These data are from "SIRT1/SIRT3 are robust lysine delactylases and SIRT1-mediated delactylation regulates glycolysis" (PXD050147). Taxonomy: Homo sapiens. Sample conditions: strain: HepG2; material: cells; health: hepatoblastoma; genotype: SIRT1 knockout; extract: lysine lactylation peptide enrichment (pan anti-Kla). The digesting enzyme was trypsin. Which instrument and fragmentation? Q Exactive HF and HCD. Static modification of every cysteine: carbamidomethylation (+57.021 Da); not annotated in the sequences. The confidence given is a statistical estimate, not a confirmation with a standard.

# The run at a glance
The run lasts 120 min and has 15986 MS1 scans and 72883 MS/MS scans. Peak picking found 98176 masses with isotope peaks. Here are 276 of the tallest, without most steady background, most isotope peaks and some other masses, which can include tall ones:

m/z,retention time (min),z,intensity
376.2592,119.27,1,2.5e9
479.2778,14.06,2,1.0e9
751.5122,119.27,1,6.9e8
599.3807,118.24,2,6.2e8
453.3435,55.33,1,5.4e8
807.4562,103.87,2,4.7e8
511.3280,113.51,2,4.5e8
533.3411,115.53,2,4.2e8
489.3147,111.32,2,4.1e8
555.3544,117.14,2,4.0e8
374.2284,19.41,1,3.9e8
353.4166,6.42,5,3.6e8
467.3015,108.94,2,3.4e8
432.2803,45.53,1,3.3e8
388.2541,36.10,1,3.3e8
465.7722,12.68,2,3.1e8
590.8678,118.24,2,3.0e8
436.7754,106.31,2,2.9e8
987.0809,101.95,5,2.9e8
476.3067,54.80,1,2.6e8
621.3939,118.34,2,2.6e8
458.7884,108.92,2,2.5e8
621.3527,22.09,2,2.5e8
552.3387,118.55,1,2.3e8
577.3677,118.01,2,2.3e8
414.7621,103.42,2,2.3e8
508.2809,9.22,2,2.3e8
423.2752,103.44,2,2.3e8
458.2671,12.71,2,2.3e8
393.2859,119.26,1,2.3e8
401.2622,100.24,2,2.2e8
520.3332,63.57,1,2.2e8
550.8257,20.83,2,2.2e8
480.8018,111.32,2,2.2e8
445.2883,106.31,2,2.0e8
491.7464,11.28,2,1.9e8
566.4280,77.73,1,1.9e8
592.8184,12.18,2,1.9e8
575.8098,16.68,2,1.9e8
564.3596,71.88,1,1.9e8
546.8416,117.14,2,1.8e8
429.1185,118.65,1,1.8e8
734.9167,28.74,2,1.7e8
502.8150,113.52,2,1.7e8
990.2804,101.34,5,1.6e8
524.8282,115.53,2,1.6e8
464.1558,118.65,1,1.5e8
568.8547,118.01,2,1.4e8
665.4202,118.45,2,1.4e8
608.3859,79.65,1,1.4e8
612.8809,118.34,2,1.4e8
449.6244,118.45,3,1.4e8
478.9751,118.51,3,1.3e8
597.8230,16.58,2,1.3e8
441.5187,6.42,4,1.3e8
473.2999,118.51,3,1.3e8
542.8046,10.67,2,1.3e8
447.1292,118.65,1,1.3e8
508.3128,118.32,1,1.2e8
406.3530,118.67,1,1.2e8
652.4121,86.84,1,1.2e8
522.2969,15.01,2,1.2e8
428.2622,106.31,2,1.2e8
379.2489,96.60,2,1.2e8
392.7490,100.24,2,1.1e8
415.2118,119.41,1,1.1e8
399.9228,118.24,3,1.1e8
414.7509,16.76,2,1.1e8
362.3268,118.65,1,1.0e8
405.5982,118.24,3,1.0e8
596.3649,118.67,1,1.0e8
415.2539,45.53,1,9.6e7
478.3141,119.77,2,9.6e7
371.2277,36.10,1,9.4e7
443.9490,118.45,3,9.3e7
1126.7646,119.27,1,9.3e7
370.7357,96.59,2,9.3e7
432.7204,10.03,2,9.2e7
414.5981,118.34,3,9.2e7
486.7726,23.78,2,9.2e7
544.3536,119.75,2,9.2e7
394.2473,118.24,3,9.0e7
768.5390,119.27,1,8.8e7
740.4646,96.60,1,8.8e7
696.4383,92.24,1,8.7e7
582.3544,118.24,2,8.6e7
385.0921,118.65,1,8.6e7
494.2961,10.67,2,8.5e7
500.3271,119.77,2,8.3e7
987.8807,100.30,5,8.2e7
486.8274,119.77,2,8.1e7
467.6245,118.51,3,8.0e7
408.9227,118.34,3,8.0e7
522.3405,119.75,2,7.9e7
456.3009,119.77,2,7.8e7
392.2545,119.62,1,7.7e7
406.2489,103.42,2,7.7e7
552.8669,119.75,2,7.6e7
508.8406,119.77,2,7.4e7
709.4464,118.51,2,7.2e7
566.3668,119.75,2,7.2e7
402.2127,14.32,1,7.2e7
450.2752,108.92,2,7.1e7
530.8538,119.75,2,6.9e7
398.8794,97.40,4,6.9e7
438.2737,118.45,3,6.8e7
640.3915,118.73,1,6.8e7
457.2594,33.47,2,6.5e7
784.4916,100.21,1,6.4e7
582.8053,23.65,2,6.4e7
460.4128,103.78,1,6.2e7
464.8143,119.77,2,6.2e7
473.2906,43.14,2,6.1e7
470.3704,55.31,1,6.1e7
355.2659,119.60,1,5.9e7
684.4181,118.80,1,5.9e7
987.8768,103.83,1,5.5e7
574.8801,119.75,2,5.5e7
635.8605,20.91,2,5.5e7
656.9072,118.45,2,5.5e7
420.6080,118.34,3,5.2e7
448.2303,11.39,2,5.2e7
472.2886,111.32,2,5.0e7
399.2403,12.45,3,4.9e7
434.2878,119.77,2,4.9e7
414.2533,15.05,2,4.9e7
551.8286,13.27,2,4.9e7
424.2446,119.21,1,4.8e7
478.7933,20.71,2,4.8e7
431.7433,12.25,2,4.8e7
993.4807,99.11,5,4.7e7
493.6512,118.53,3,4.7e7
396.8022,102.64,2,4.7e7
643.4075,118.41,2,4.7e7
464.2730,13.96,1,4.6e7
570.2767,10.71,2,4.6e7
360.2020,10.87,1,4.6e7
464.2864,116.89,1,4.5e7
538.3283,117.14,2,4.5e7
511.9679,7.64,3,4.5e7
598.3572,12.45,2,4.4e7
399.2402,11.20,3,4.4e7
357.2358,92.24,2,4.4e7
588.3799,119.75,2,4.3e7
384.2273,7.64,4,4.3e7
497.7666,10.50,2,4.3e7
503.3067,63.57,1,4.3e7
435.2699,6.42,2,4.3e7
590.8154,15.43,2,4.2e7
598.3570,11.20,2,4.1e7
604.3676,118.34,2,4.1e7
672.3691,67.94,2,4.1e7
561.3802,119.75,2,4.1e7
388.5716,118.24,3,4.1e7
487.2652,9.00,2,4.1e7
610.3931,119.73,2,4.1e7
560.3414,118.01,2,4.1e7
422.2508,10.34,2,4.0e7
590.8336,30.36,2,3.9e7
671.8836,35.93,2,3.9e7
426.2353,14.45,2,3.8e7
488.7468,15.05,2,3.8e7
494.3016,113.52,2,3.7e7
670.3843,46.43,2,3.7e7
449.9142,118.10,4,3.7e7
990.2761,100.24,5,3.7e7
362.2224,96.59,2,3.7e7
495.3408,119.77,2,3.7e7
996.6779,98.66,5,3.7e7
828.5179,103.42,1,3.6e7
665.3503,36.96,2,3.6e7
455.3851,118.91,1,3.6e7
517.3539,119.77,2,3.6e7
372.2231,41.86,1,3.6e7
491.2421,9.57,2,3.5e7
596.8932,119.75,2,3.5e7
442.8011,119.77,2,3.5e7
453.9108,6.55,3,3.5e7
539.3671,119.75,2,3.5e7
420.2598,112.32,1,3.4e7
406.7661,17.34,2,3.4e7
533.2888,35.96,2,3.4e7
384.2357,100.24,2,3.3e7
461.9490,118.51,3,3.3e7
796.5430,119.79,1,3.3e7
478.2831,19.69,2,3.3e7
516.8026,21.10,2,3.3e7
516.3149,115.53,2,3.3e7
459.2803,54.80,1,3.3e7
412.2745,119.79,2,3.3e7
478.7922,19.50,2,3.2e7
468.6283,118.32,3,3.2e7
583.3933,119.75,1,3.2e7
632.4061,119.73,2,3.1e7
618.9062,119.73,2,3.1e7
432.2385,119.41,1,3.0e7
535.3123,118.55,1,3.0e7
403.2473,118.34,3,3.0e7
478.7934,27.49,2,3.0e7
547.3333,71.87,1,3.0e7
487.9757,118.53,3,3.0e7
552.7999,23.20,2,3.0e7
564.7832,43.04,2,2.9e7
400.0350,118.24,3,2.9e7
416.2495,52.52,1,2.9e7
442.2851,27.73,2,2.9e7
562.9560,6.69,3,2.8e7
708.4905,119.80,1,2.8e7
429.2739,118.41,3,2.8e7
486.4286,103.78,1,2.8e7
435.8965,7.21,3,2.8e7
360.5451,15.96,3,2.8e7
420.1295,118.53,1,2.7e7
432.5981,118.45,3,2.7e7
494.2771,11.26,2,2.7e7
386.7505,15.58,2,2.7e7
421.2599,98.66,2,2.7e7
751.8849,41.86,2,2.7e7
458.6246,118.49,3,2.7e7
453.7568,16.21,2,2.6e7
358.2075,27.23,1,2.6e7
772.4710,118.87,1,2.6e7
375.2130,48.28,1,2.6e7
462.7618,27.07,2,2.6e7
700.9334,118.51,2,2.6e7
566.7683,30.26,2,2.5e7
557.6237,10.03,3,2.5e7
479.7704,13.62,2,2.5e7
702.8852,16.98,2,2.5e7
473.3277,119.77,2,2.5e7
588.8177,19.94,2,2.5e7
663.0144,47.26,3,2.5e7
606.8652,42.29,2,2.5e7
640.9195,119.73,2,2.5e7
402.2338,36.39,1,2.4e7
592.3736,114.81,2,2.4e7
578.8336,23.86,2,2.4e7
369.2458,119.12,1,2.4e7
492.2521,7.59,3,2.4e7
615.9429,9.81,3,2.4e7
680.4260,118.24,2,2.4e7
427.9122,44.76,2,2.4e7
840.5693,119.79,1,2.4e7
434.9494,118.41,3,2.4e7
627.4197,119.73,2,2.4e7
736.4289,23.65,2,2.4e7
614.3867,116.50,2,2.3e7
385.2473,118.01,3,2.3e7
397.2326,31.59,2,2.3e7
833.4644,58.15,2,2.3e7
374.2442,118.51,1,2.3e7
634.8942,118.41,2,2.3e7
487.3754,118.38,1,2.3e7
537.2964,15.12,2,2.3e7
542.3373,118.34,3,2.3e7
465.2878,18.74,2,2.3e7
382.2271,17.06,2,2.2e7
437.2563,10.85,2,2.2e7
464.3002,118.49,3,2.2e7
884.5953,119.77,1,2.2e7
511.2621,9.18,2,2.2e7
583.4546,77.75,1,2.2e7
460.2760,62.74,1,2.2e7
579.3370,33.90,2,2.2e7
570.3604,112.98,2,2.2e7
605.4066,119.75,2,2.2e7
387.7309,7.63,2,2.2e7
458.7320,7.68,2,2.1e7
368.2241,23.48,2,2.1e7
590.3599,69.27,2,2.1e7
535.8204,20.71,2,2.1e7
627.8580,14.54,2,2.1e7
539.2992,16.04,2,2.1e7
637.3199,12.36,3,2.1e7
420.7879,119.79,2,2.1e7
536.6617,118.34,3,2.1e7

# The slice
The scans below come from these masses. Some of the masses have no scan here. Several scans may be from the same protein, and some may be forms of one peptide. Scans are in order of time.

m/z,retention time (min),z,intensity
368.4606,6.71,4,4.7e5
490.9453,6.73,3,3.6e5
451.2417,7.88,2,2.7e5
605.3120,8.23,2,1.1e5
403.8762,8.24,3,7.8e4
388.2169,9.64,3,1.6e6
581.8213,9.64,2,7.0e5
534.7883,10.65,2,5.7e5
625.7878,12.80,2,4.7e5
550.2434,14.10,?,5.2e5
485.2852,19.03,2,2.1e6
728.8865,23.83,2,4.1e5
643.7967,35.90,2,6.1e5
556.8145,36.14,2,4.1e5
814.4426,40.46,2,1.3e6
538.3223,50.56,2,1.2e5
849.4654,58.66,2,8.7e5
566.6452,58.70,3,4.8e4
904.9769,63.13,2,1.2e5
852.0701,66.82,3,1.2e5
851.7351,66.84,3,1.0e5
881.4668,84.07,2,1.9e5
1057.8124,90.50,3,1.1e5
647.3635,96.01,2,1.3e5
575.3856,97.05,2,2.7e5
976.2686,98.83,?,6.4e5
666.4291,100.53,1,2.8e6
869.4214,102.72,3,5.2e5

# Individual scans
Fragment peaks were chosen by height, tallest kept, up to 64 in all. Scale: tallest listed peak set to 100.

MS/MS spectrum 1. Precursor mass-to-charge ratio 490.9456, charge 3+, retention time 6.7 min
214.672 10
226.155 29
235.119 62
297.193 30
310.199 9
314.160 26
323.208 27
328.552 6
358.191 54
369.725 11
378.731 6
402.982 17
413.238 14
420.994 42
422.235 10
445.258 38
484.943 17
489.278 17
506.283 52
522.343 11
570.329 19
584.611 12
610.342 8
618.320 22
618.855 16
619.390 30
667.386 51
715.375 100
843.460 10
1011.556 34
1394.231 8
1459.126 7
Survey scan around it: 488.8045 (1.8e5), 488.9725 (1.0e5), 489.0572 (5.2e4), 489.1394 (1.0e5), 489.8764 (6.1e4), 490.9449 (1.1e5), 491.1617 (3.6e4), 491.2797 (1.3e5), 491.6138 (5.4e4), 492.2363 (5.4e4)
Possible sequences: {"HPPKPAKPEK(lac)NR": 0.70}
Source protein: ATP-binding cassette sub-family F member 1 (ABCF1, Q8NE71), if the peptide is right
Peak identities:
mz,ion
226.155,internal-PK
235.119,b2
297.193,internal-KPA
314.160,b3-18
323.208,internal-PPK
358.191,y5^2
369.725,b7-18^2
378.731,b7^2
413.238,y6-18^2
422.235,y6^2
445.258,y11^3
484.943,p-18^3
489.278,y3
506.283,y8^2
522.343,internal-PKPAK
570.329,y9^2
610.342,b6-18
618.320,y4
618.855,y10^2
619.390,internal-PPKPAK
667.386,y11^2
715.375,y5
843.460,y6
1011.556,y8

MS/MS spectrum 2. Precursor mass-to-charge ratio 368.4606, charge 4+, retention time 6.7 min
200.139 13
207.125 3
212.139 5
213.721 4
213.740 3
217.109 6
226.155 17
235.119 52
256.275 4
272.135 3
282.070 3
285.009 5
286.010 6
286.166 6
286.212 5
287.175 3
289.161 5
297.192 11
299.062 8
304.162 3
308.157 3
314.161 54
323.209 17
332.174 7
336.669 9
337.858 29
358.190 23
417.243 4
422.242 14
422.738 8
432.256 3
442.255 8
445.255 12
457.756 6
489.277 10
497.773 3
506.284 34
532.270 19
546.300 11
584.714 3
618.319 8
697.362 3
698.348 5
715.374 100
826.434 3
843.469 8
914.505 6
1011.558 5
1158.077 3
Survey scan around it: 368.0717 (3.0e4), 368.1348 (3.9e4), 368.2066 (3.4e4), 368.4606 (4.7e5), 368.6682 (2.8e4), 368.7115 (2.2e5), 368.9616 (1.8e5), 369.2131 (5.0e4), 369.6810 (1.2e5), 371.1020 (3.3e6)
Possible sequences: {"HPPKPAKPEK(lac)NR": 0.75}
Source protein: ATP-binding cassette sub-family F member 1 (ABCF1, Q8NE71), if the peptide is right
Peak identities:
mz,ion
200.139,internal-AK
207.125,a2
217.109,b2-18
226.155,internal-PK
235.119,b2
272.135,y2-17
289.161,y2
297.192,internal-KPA
314.161,b3-18
323.209,internal-PPK
332.174,b3
337.858,y8^3
358.190,y5^2
422.242,y6^2
442.255,b4-18
445.255,y11^3
457.756,y7^2
489.277,y3
497.773,y8-17^2
506.284,y8^2
618.319,y4
697.362,y5-18
698.348,y5-17
715.374,y5
826.434,y6-17
843.469,y6
914.505,y7
1011.558,y8

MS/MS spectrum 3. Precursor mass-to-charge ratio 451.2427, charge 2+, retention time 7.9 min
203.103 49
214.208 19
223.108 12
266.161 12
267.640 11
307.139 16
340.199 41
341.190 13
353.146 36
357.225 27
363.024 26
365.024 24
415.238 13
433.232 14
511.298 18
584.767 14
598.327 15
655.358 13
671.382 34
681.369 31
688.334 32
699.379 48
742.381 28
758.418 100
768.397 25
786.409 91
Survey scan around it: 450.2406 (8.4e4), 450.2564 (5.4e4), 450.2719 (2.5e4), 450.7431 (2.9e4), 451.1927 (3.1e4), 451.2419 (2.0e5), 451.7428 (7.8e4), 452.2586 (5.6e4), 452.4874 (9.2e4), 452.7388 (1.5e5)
Possible sequences: {"K(lac)RPGSTSP": 0.90}
Source protein: WD repeat-containing protein 74 (WDR74, Q6RFH5)
Peak identities:
mz,ion
203.103,y2
340.199,b2-17
341.190,b6-18^2
357.225,b2
511.298,b4
598.327,b5
671.382,a6
681.369,b6-18
699.379,b6
758.418,a7
768.397,b7-18
786.409,b7

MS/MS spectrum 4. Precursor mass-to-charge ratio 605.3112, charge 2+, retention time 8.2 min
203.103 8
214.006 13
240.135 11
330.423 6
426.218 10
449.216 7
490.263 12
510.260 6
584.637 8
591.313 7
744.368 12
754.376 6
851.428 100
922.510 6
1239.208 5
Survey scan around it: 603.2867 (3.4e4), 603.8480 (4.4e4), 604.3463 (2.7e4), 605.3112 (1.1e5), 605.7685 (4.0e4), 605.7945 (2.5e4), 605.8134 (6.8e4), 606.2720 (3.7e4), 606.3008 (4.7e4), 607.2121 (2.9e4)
Possible sequences: {"TEKPYK(lac)SER": 0.80}
Source protein: Tetratricopeptide repeat protein 14 (TTC14, Q96N46), if the peptide is right
Peak identities:
mz,ion
203.103,a2
426.218,y6^2
490.263,y7^2
591.313,y4
754.376,y5
851.428,y6

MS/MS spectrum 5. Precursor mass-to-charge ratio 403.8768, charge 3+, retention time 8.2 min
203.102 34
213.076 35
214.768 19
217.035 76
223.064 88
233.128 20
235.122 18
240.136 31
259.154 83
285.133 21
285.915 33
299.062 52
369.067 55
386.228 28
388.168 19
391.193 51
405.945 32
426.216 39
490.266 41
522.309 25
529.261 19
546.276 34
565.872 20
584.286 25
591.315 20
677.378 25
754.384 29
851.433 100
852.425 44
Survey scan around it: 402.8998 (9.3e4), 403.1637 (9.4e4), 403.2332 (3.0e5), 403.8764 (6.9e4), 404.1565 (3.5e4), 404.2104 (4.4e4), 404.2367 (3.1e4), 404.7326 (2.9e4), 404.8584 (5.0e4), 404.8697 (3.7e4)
Possible sequences: {"TEKPYK(lac)SER": 0.90}
Source protein: Tetratricopeptide repeat protein 14 (TTC14, Q96N46)
Peak identities:
mz,ion
203.102,a2
391.193,y3
426.216,y6^2
490.266,y7^2
546.276,y8-17^2
591.315,y4
754.384,y5
851.433,y6

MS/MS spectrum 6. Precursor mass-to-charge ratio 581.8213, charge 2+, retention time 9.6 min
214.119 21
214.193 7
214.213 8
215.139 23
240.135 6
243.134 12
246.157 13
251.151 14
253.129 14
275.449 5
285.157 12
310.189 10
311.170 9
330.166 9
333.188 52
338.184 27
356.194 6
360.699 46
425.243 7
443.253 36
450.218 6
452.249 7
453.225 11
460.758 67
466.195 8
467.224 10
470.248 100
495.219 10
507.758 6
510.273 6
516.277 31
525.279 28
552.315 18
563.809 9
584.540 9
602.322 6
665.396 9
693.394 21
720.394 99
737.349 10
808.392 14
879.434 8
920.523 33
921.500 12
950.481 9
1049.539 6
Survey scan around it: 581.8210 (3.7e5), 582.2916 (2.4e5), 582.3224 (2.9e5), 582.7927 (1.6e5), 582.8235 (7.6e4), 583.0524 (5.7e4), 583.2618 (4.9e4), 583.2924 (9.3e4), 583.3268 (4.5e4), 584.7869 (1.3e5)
Possible sequences: {"LEK(lac)HLHSAR": 0.90}
Source protein: Breast cancer metastasis-suppressor 1-like protein (BRMS1L, Q5PSV4)
Peak identities:
mz,ion
215.139,a2
243.134,b2
246.157,y2
251.151,internal-HL
310.189,internal-K(lac)H-28
330.166,internal-EK(lac)
333.188,y3
338.184,internal-K(lac)H
360.699,y6^2
425.243,b3-18
443.253,b3
452.249,y7-17^2
453.225,y4-17
460.758,y7^2
467.224,internal-EK(lac)H
470.248,y4
516.277,y8-18^2
525.279,y8^2
665.396,a5
693.394,b5
720.394,y6

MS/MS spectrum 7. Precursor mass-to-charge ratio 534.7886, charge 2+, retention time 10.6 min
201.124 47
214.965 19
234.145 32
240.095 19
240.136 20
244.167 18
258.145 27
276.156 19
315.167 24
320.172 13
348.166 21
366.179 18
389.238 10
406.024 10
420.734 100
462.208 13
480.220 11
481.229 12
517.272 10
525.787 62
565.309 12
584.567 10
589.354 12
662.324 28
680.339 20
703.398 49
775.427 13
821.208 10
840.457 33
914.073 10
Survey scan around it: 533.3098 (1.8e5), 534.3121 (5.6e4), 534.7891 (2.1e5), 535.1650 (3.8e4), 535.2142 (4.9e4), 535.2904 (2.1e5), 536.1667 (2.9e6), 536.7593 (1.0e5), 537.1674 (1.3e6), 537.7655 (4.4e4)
Possible sequences: {"EVHNK(lac)LEK": 0.90}
Source protein: Max-binding protein MNT (MNT, Q99583)
Peak identities:
mz,ion
201.124,a2
258.145,y2-18
276.156,y2
315.167,internal-NK(lac)
348.166,b3-18
366.179,b3
389.238,y3
420.734,y6^2
462.208,b4-18
480.220,b4
525.787,p-18^2
565.309,internal-HNK(lac)L
589.354,y4
662.324,b5-18
680.339,b5
703.398,y5
840.457,y6

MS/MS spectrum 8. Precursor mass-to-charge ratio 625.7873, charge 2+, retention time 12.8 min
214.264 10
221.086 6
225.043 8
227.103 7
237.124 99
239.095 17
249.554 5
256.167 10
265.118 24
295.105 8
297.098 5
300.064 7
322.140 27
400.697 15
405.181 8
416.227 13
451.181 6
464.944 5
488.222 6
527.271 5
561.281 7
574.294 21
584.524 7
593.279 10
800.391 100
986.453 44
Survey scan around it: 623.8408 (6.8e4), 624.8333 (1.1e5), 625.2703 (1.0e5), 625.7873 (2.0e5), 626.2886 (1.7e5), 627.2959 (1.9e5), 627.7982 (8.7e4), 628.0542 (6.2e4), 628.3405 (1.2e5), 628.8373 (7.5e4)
Possible sequences: {"TYGEPESAGPSR": 0.90}
Source protein: Emerin (EMD, P50402)
Peak identities:
mz,ion
227.103,internal-EP
237.124,a2
265.118,b2
322.140,b3
400.697,y8^2
416.227,y4
451.181,b4
574.294,y6
800.391,y8
986.453,y10

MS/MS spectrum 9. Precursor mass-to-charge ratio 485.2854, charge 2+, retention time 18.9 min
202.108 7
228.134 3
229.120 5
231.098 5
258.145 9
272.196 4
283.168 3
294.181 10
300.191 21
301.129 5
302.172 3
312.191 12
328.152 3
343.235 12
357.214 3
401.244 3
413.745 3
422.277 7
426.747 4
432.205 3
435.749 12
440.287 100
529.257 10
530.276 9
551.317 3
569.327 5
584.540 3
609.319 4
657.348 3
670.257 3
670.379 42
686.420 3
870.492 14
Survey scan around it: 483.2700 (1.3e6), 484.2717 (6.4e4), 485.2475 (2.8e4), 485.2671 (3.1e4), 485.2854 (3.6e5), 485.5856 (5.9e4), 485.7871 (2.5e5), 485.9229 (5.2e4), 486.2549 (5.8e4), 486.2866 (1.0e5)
Possible sequences: {"VK(lac)TEPPVK": 0.90}
Source protein: Breast cancer metastasis-suppressor 1-like protein (BRMS1L, Q5PSV4)
Peak identities:
mz,ion
231.098,internal-TE
272.196,a2
283.168,b2-17
294.181,internal-PPV
300.191,b2
302.172,internal-K(lac)T
328.152,internal-TEP
343.235,y3
401.244,b3
422.277,y4-18
426.747,y7-18^2
435.749,y7^2
440.287,y4
530.276,b4
551.317,y5-18
569.327,y5
609.319,b5-18
670.379,y6
870.492,y7

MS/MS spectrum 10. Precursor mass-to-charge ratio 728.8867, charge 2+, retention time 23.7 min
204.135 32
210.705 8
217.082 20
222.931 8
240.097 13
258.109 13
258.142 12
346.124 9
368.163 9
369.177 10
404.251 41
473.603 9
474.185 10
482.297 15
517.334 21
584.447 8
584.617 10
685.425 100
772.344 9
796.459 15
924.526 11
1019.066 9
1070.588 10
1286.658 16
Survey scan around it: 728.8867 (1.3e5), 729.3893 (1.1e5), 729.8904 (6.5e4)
Possible sequences: {"AVSEEQQPALK(lac)GK": 0.75}
Source protein: ATP-binding cassette sub-family F member 1 (ABCF1, Q8NE71), if the peptide is right
Peak identities:
mz,ion
204.135,y2
217.082,internal-SE
240.097,internal-EQ-18
258.109,internal-EQ
258.142,b3
346.124,internal-SEE
369.177,b4-18
404.251,y3
474.185,internal-SEEQ
482.297,internal-PALK(lac)
517.334,y4
685.425,y6
772.344,b7
796.459,y7-17
924.526,y8-17
1070.588,y9
1286.658,y11

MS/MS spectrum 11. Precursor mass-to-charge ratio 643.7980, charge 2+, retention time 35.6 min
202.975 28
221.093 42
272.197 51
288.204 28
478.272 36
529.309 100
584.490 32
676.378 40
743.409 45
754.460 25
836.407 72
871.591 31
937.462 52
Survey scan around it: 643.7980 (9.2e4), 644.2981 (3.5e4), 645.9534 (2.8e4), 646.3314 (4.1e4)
Possible sequences: {"YGETCFPK(lac)GR": 0.85}
Source protein: Zinc finger protein 24 (ZNF24, P17028)
Peak identities:
mz,ion
221.093,b2
529.309,y4
676.378,y5
836.407,y6
937.462,y7

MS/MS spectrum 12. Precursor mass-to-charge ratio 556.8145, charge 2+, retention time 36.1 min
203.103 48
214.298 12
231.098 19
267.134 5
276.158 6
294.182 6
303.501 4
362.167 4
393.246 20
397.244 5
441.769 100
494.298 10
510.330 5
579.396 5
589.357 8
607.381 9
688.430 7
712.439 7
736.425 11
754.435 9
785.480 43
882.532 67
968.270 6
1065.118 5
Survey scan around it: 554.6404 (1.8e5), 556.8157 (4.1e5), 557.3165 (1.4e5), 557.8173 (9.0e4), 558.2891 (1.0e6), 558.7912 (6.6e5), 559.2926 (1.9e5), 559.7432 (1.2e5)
Possible sequences: {"TEPPVK(lac)LEK": 0.85}
Source protein: Breast cancer metastasis-suppressor 1-like protein (BRMS1L, Q5PSV4)
Peak identities:
mz,ion
203.103,a2
231.098,b2
276.158,y2
294.182,internal-PPV
393.246,y6^2
397.244,internal-PVK(lac)
441.769,y7^2
494.298,internal-PPVK(lac)
510.330,internal-PVK(lac)L
589.357,y4
607.381,internal-PPVK(lac)L
688.430,y5
736.425,internal-PPVK(lac)LE
785.480,y6
882.532,y7

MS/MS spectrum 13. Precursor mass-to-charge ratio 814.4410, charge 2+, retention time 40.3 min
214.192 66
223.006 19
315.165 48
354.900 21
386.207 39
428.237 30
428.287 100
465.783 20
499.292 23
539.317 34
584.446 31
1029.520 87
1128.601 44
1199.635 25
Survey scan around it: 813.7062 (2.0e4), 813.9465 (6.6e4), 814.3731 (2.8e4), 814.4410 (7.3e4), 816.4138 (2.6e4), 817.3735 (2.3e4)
Possible sequences: {"INK(lac)AVSEEQQPALK as its M+1 isotope": 0.40}
Source protein: ATP-binding cassette sub-family F member 1 (ABCF1, Q8NE71), if the peptide is right
Peak identities:
mz,ion
386.207,internal-NK(lac)A
428.287,y4
499.292,b4
539.317,y5-17
1029.520,y9
1128.601,y10
1199.635,y11

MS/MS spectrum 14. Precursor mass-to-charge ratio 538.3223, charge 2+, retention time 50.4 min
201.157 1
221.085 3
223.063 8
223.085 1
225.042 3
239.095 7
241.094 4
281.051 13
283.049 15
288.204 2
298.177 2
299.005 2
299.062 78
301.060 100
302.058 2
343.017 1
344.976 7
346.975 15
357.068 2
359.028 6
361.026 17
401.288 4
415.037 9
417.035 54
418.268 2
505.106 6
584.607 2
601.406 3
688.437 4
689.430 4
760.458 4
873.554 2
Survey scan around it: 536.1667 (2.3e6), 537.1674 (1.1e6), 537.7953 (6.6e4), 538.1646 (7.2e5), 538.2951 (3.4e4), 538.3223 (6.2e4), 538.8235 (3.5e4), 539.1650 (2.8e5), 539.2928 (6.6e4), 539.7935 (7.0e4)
Possible sequences: {"TTLAAK(lac)LSAK": 0.25, "TTLAAKLSAK(lac)": 0.15}
Source protein: Fanconi anemia group J protein (BRIP1, Q9BX63), if the peptide is right
Peak identities (first sequence):
mz,ion
298.177,b3-18
418.268,y4
689.430,y6
760.458,y7
873.554,y8

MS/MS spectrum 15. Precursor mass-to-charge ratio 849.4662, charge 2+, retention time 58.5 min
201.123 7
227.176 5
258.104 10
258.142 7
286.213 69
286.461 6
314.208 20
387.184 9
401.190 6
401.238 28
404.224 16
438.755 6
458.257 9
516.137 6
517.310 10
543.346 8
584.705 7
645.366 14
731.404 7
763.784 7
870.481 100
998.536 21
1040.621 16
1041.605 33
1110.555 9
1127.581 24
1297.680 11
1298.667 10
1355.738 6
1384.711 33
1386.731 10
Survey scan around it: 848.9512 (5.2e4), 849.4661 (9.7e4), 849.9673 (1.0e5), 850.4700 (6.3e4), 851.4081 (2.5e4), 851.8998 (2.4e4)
Possible sequences: {"K(lac)LSGLEQPQGALQTR": 0.90}
Source protein: WD repeat-containing protein 74 (WDR74, Q6RFH5)
Peak identities:
mz,ion
201.123,internal-LS
258.142,internal-LSG
286.213,a2
314.208,b2
387.184,internal-SGLE
401.238,b3
404.224,y3
458.257,b4
517.310,y4
645.366,y6
870.481,y8
998.536,y9
1110.555,y10-17
1127.581,y10
1297.680,y12
1384.711,y13

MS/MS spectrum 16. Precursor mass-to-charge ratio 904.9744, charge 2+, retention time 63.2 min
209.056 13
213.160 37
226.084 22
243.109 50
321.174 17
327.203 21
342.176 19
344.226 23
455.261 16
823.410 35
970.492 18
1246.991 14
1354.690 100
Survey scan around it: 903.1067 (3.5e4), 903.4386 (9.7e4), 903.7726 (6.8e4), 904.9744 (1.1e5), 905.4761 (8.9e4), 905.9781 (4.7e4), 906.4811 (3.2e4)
Possible sequences: {"IVNQPSSLFGSK(lac)SASSK": 0.35}
Source protein: E3 ubiquitin-protein ligase HUWE1 (HUWE1, Q7Z6Z7), if the peptide is right
Peak identities:
mz,ion
213.160,b2
243.109,internal-NQ
321.174,y3
327.203,b3
342.176,internal-VNQ
455.261,b4
823.410,y8
970.492,y9
1354.690,y13

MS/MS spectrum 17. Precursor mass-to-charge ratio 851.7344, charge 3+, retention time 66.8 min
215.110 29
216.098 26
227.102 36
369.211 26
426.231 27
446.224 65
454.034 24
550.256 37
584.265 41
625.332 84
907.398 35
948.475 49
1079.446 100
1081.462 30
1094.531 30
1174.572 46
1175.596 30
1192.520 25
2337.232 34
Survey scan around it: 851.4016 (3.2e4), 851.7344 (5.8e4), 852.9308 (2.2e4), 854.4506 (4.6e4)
Possible sequences: {"APK(lac)QQPPEPEWIGDGESTSPSDK as its M+1 isotope": 0.40}
Source protein: ATP-binding cassette sub-family F member 1 (ABCF1, Q8NE71), if the peptide is right
Peak identities:
mz,ion
227.102,internal-PE
369.211,b3
426.231,internal-PK(lac)Q
446.224,y4
625.332,b5
907.398,y9
948.475,b8
1079.446,y11
1174.572,b10
1192.520,y12

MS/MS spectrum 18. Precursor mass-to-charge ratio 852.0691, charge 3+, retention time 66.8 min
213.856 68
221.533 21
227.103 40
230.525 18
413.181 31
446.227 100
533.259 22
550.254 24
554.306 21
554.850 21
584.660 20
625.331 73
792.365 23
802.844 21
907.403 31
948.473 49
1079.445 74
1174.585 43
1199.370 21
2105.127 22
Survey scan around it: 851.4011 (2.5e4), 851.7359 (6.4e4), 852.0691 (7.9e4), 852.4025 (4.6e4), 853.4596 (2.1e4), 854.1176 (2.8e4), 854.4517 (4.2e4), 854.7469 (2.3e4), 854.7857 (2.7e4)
Possible sequences: {"APK(lac)QQPPEPEWIGDGESTSPSDK as its M+2 isotope": 0.40}
Source protein: ATP-binding cassette sub-family F member 1 (ABCF1, Q8NE71), if the peptide is right
Peak identities:
mz,ion
227.103,internal-PE
413.181,internal-PEW
446.227,y4
533.259,y5
550.254,internal-PPEPE
625.331,b5
802.844,y15^2
907.403,y9
948.473,b8
1079.445,y11
1174.585,b10

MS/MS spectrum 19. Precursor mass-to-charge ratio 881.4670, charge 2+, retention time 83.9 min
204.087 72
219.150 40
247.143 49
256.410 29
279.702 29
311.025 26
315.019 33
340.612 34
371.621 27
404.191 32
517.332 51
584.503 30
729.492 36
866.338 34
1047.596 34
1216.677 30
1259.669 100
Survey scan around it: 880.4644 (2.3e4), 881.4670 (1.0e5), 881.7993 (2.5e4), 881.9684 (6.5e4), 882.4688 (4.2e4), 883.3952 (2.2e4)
Possible sequences: {"VFANAPDSACVIGLK(lac)K": 0.35, "VFANAPDSACVIGLKK(lac)": 0.05}
Source protein: ATP-dependent 6-phosphofructokinase, liver type (PFKL, P17858), if the peptide is right
Peak identities (first sequence):
mz,ion
219.150,a2
247.143,b2
404.191,internal-FANA
517.332,y4
729.492,y6
1047.596,y9
1259.669,y11

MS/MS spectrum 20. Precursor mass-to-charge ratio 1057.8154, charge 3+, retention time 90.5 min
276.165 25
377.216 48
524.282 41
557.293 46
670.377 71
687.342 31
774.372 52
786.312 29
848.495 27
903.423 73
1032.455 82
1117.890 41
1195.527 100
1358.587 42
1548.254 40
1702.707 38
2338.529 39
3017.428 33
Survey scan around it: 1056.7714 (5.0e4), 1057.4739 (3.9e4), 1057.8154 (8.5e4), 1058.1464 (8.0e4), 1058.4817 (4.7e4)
Possible sequences: {"KEDALLYQSK(lac)GYNDDYYEESYFTTR as its M+1 isotope": 0.90}
Source protein: Emerin (EMD, P50402)
Peak identities:
mz,ion
276.165,y2
377.216,y3
524.282,y4
557.293,b5
670.377,b6
687.342,y5
774.372,y6
786.312,y12-17^2
903.423,y7
1032.455,y8
1195.527,y9
1358.587,y10
1702.707,y13

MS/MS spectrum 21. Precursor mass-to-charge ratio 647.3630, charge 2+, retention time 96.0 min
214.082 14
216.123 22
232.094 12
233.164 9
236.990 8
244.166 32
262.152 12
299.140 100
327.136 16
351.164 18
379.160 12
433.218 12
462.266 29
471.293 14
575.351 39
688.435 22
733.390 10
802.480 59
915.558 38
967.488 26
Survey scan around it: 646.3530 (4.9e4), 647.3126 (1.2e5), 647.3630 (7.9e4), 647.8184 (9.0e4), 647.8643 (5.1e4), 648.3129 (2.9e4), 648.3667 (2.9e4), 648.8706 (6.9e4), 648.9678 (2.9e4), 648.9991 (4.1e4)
Possible sequences: {"SSGFLNLIK(lac)SR": 0.90}
Source protein: F-actin-uncapping protein LRRC16A (CARMIL1, Q5VZK9)
Peak identities:
mz,ion
214.082,b3-18
232.094,b3
262.152,y2
351.164,a4
379.160,b4
462.266,y3
575.351,y4
688.435,y5
802.480,y6
915.558,y7

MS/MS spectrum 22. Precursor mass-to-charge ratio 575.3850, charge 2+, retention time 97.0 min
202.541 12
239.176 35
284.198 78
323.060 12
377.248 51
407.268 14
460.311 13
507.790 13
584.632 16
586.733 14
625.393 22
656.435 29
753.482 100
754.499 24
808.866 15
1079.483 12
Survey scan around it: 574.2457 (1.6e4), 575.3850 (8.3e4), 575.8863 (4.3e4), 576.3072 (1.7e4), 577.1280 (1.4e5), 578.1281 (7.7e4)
Possible sequences: {"VALLPPVLK(lac)K": 0.35, "VALLPPVLKK(lac)": 0.05}
Source protein: F-actin-uncapping protein LRRC16A (CARMIL1, Q5VZK9), if the peptide is right
Peak identities (first sequence):
mz,ion
284.198,b3
377.248,y6^2
407.268,internal-LPPV
460.311,y3
656.435,y5
753.482,y6

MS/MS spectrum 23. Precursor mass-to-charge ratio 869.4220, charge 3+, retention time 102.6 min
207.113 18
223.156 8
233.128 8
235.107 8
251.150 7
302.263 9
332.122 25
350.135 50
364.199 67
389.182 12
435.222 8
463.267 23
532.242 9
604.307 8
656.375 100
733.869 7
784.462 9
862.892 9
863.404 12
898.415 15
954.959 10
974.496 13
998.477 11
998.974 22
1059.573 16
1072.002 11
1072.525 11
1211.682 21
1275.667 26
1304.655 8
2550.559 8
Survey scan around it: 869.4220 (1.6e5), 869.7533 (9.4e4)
Possible sequences: {"FSDLFSLAEEYEDSSTKPPK(lac)SR as its M+1 isotope": 0.90}
Source protein: Integrator complex subunit 3 (INTS3, Q68E01)
Peak identities:
mz,ion
207.113,a2
235.107,b2
332.122,b3-18
350.135,b3
656.375,y5
733.869,y12^2
784.462,y6
862.892,y14^2
863.404,p-17^3
898.415,y15^2
954.959,y16^2
998.477,y17^2
998.974,y17^2 M+1
1059.573,y9
1072.002,y18^2

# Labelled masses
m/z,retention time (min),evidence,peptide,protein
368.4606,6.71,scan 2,HPPKPAKPEK(lac)NR (uncertain),"ABCF1, if the peptide is right"
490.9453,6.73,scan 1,HPPKPAKPEK(lac)NR (uncertain),"ABCF1, if the peptide is right"
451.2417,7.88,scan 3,K(lac)RPGSTSP,WDR74
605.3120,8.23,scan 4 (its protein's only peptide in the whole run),TEKPYK(lac)SER (uncertain),"TTC14, if the peptide is right (rests on one peptide)"
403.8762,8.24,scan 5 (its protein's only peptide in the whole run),TEKPYK(lac)SER,TTC14 (rests on one peptide)
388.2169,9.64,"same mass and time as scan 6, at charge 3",LEK(lac)HLHSAR,BRMS1L
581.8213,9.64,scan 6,LEK(lac)HLHSAR,BRMS1L
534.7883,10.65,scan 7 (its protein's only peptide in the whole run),EVHNK(lac)LEK,MNT (rests on one peptide)
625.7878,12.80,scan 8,TYGEPESAGPSR,EMD
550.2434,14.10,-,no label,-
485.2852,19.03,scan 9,VK(lac)TEPPVK,BRMS1L
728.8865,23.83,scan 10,AVSEEQQPALK(lac)GK (uncertain),"ABCF1, if the peptide is right"
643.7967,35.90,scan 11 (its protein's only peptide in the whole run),YGETCFPK(lac)GR,ZNF24 (rests on one peptide)
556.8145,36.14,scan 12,TEPPVK(lac)LEK,BRMS1L
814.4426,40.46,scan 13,INK(lac)AVSEEQQPALK as its M+1 isotope (only a guess),"ABCF1, if the peptide is right"
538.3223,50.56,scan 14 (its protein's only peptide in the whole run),TTLAAK(lac)LSAK (only a guess),"BRIP1, if the peptide is right (rests on one peptide)"
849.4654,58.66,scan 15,K(lac)LSGLEQPQGALQTR,WDR74
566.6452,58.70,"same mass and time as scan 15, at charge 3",K(lac)LSGLEQPQGALQTR,WDR74
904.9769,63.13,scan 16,IVNQPSSLFGSK(lac)SASSK (only a guess),"HUWE1, if the peptide is right"
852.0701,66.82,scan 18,APK(lac)QQPPEPEWIGDGESTSPSDK as its M+2 isotope (only a guess),"ABCF1, if the peptide is right"
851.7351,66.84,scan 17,APK(lac)QQPPEPEWIGDGESTSPSDK as its M+1 isotope (only a guess),"ABCF1, if the peptide is right"
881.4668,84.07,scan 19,VFANAPDSACVIGLK(lac)K (only a guess),"PFKL, if the peptide is right"
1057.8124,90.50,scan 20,KEDALLYQSK(lac)GYNDDYYEESYFTTR as its M+1 isotope,EMD
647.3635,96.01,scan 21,SSGFLNLIK(lac)SR,CARMIL1
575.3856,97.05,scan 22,VALLPPVLK(lac)K (only a guess),"CARMIL1, if the peptide is right"
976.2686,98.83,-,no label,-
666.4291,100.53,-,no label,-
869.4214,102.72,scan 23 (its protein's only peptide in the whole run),FSDLFSLAEEYEDSSTKPPK(lac)SR as its M+1 isotope,INTS3 (rests on one peptide)

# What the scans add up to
- Scans 3 and 15: 2 peptides of WD repeat-containing protein 74 (WDR74, Q6RFH5). These scans cover residues 359-373 and 378-385 of its 385 residues.
- Scans 6, 9 and 12: 3 peptides of Breast cancer metastasis-suppressor 1-like protein (BRMS1L, Q5PSV4). These scans cover residues 239-255 of its 323 residues.
- Scans 8 and 20: 2 peptides of Emerin (EMD, P50402). These scans cover residues 79-115 of its 254 residues.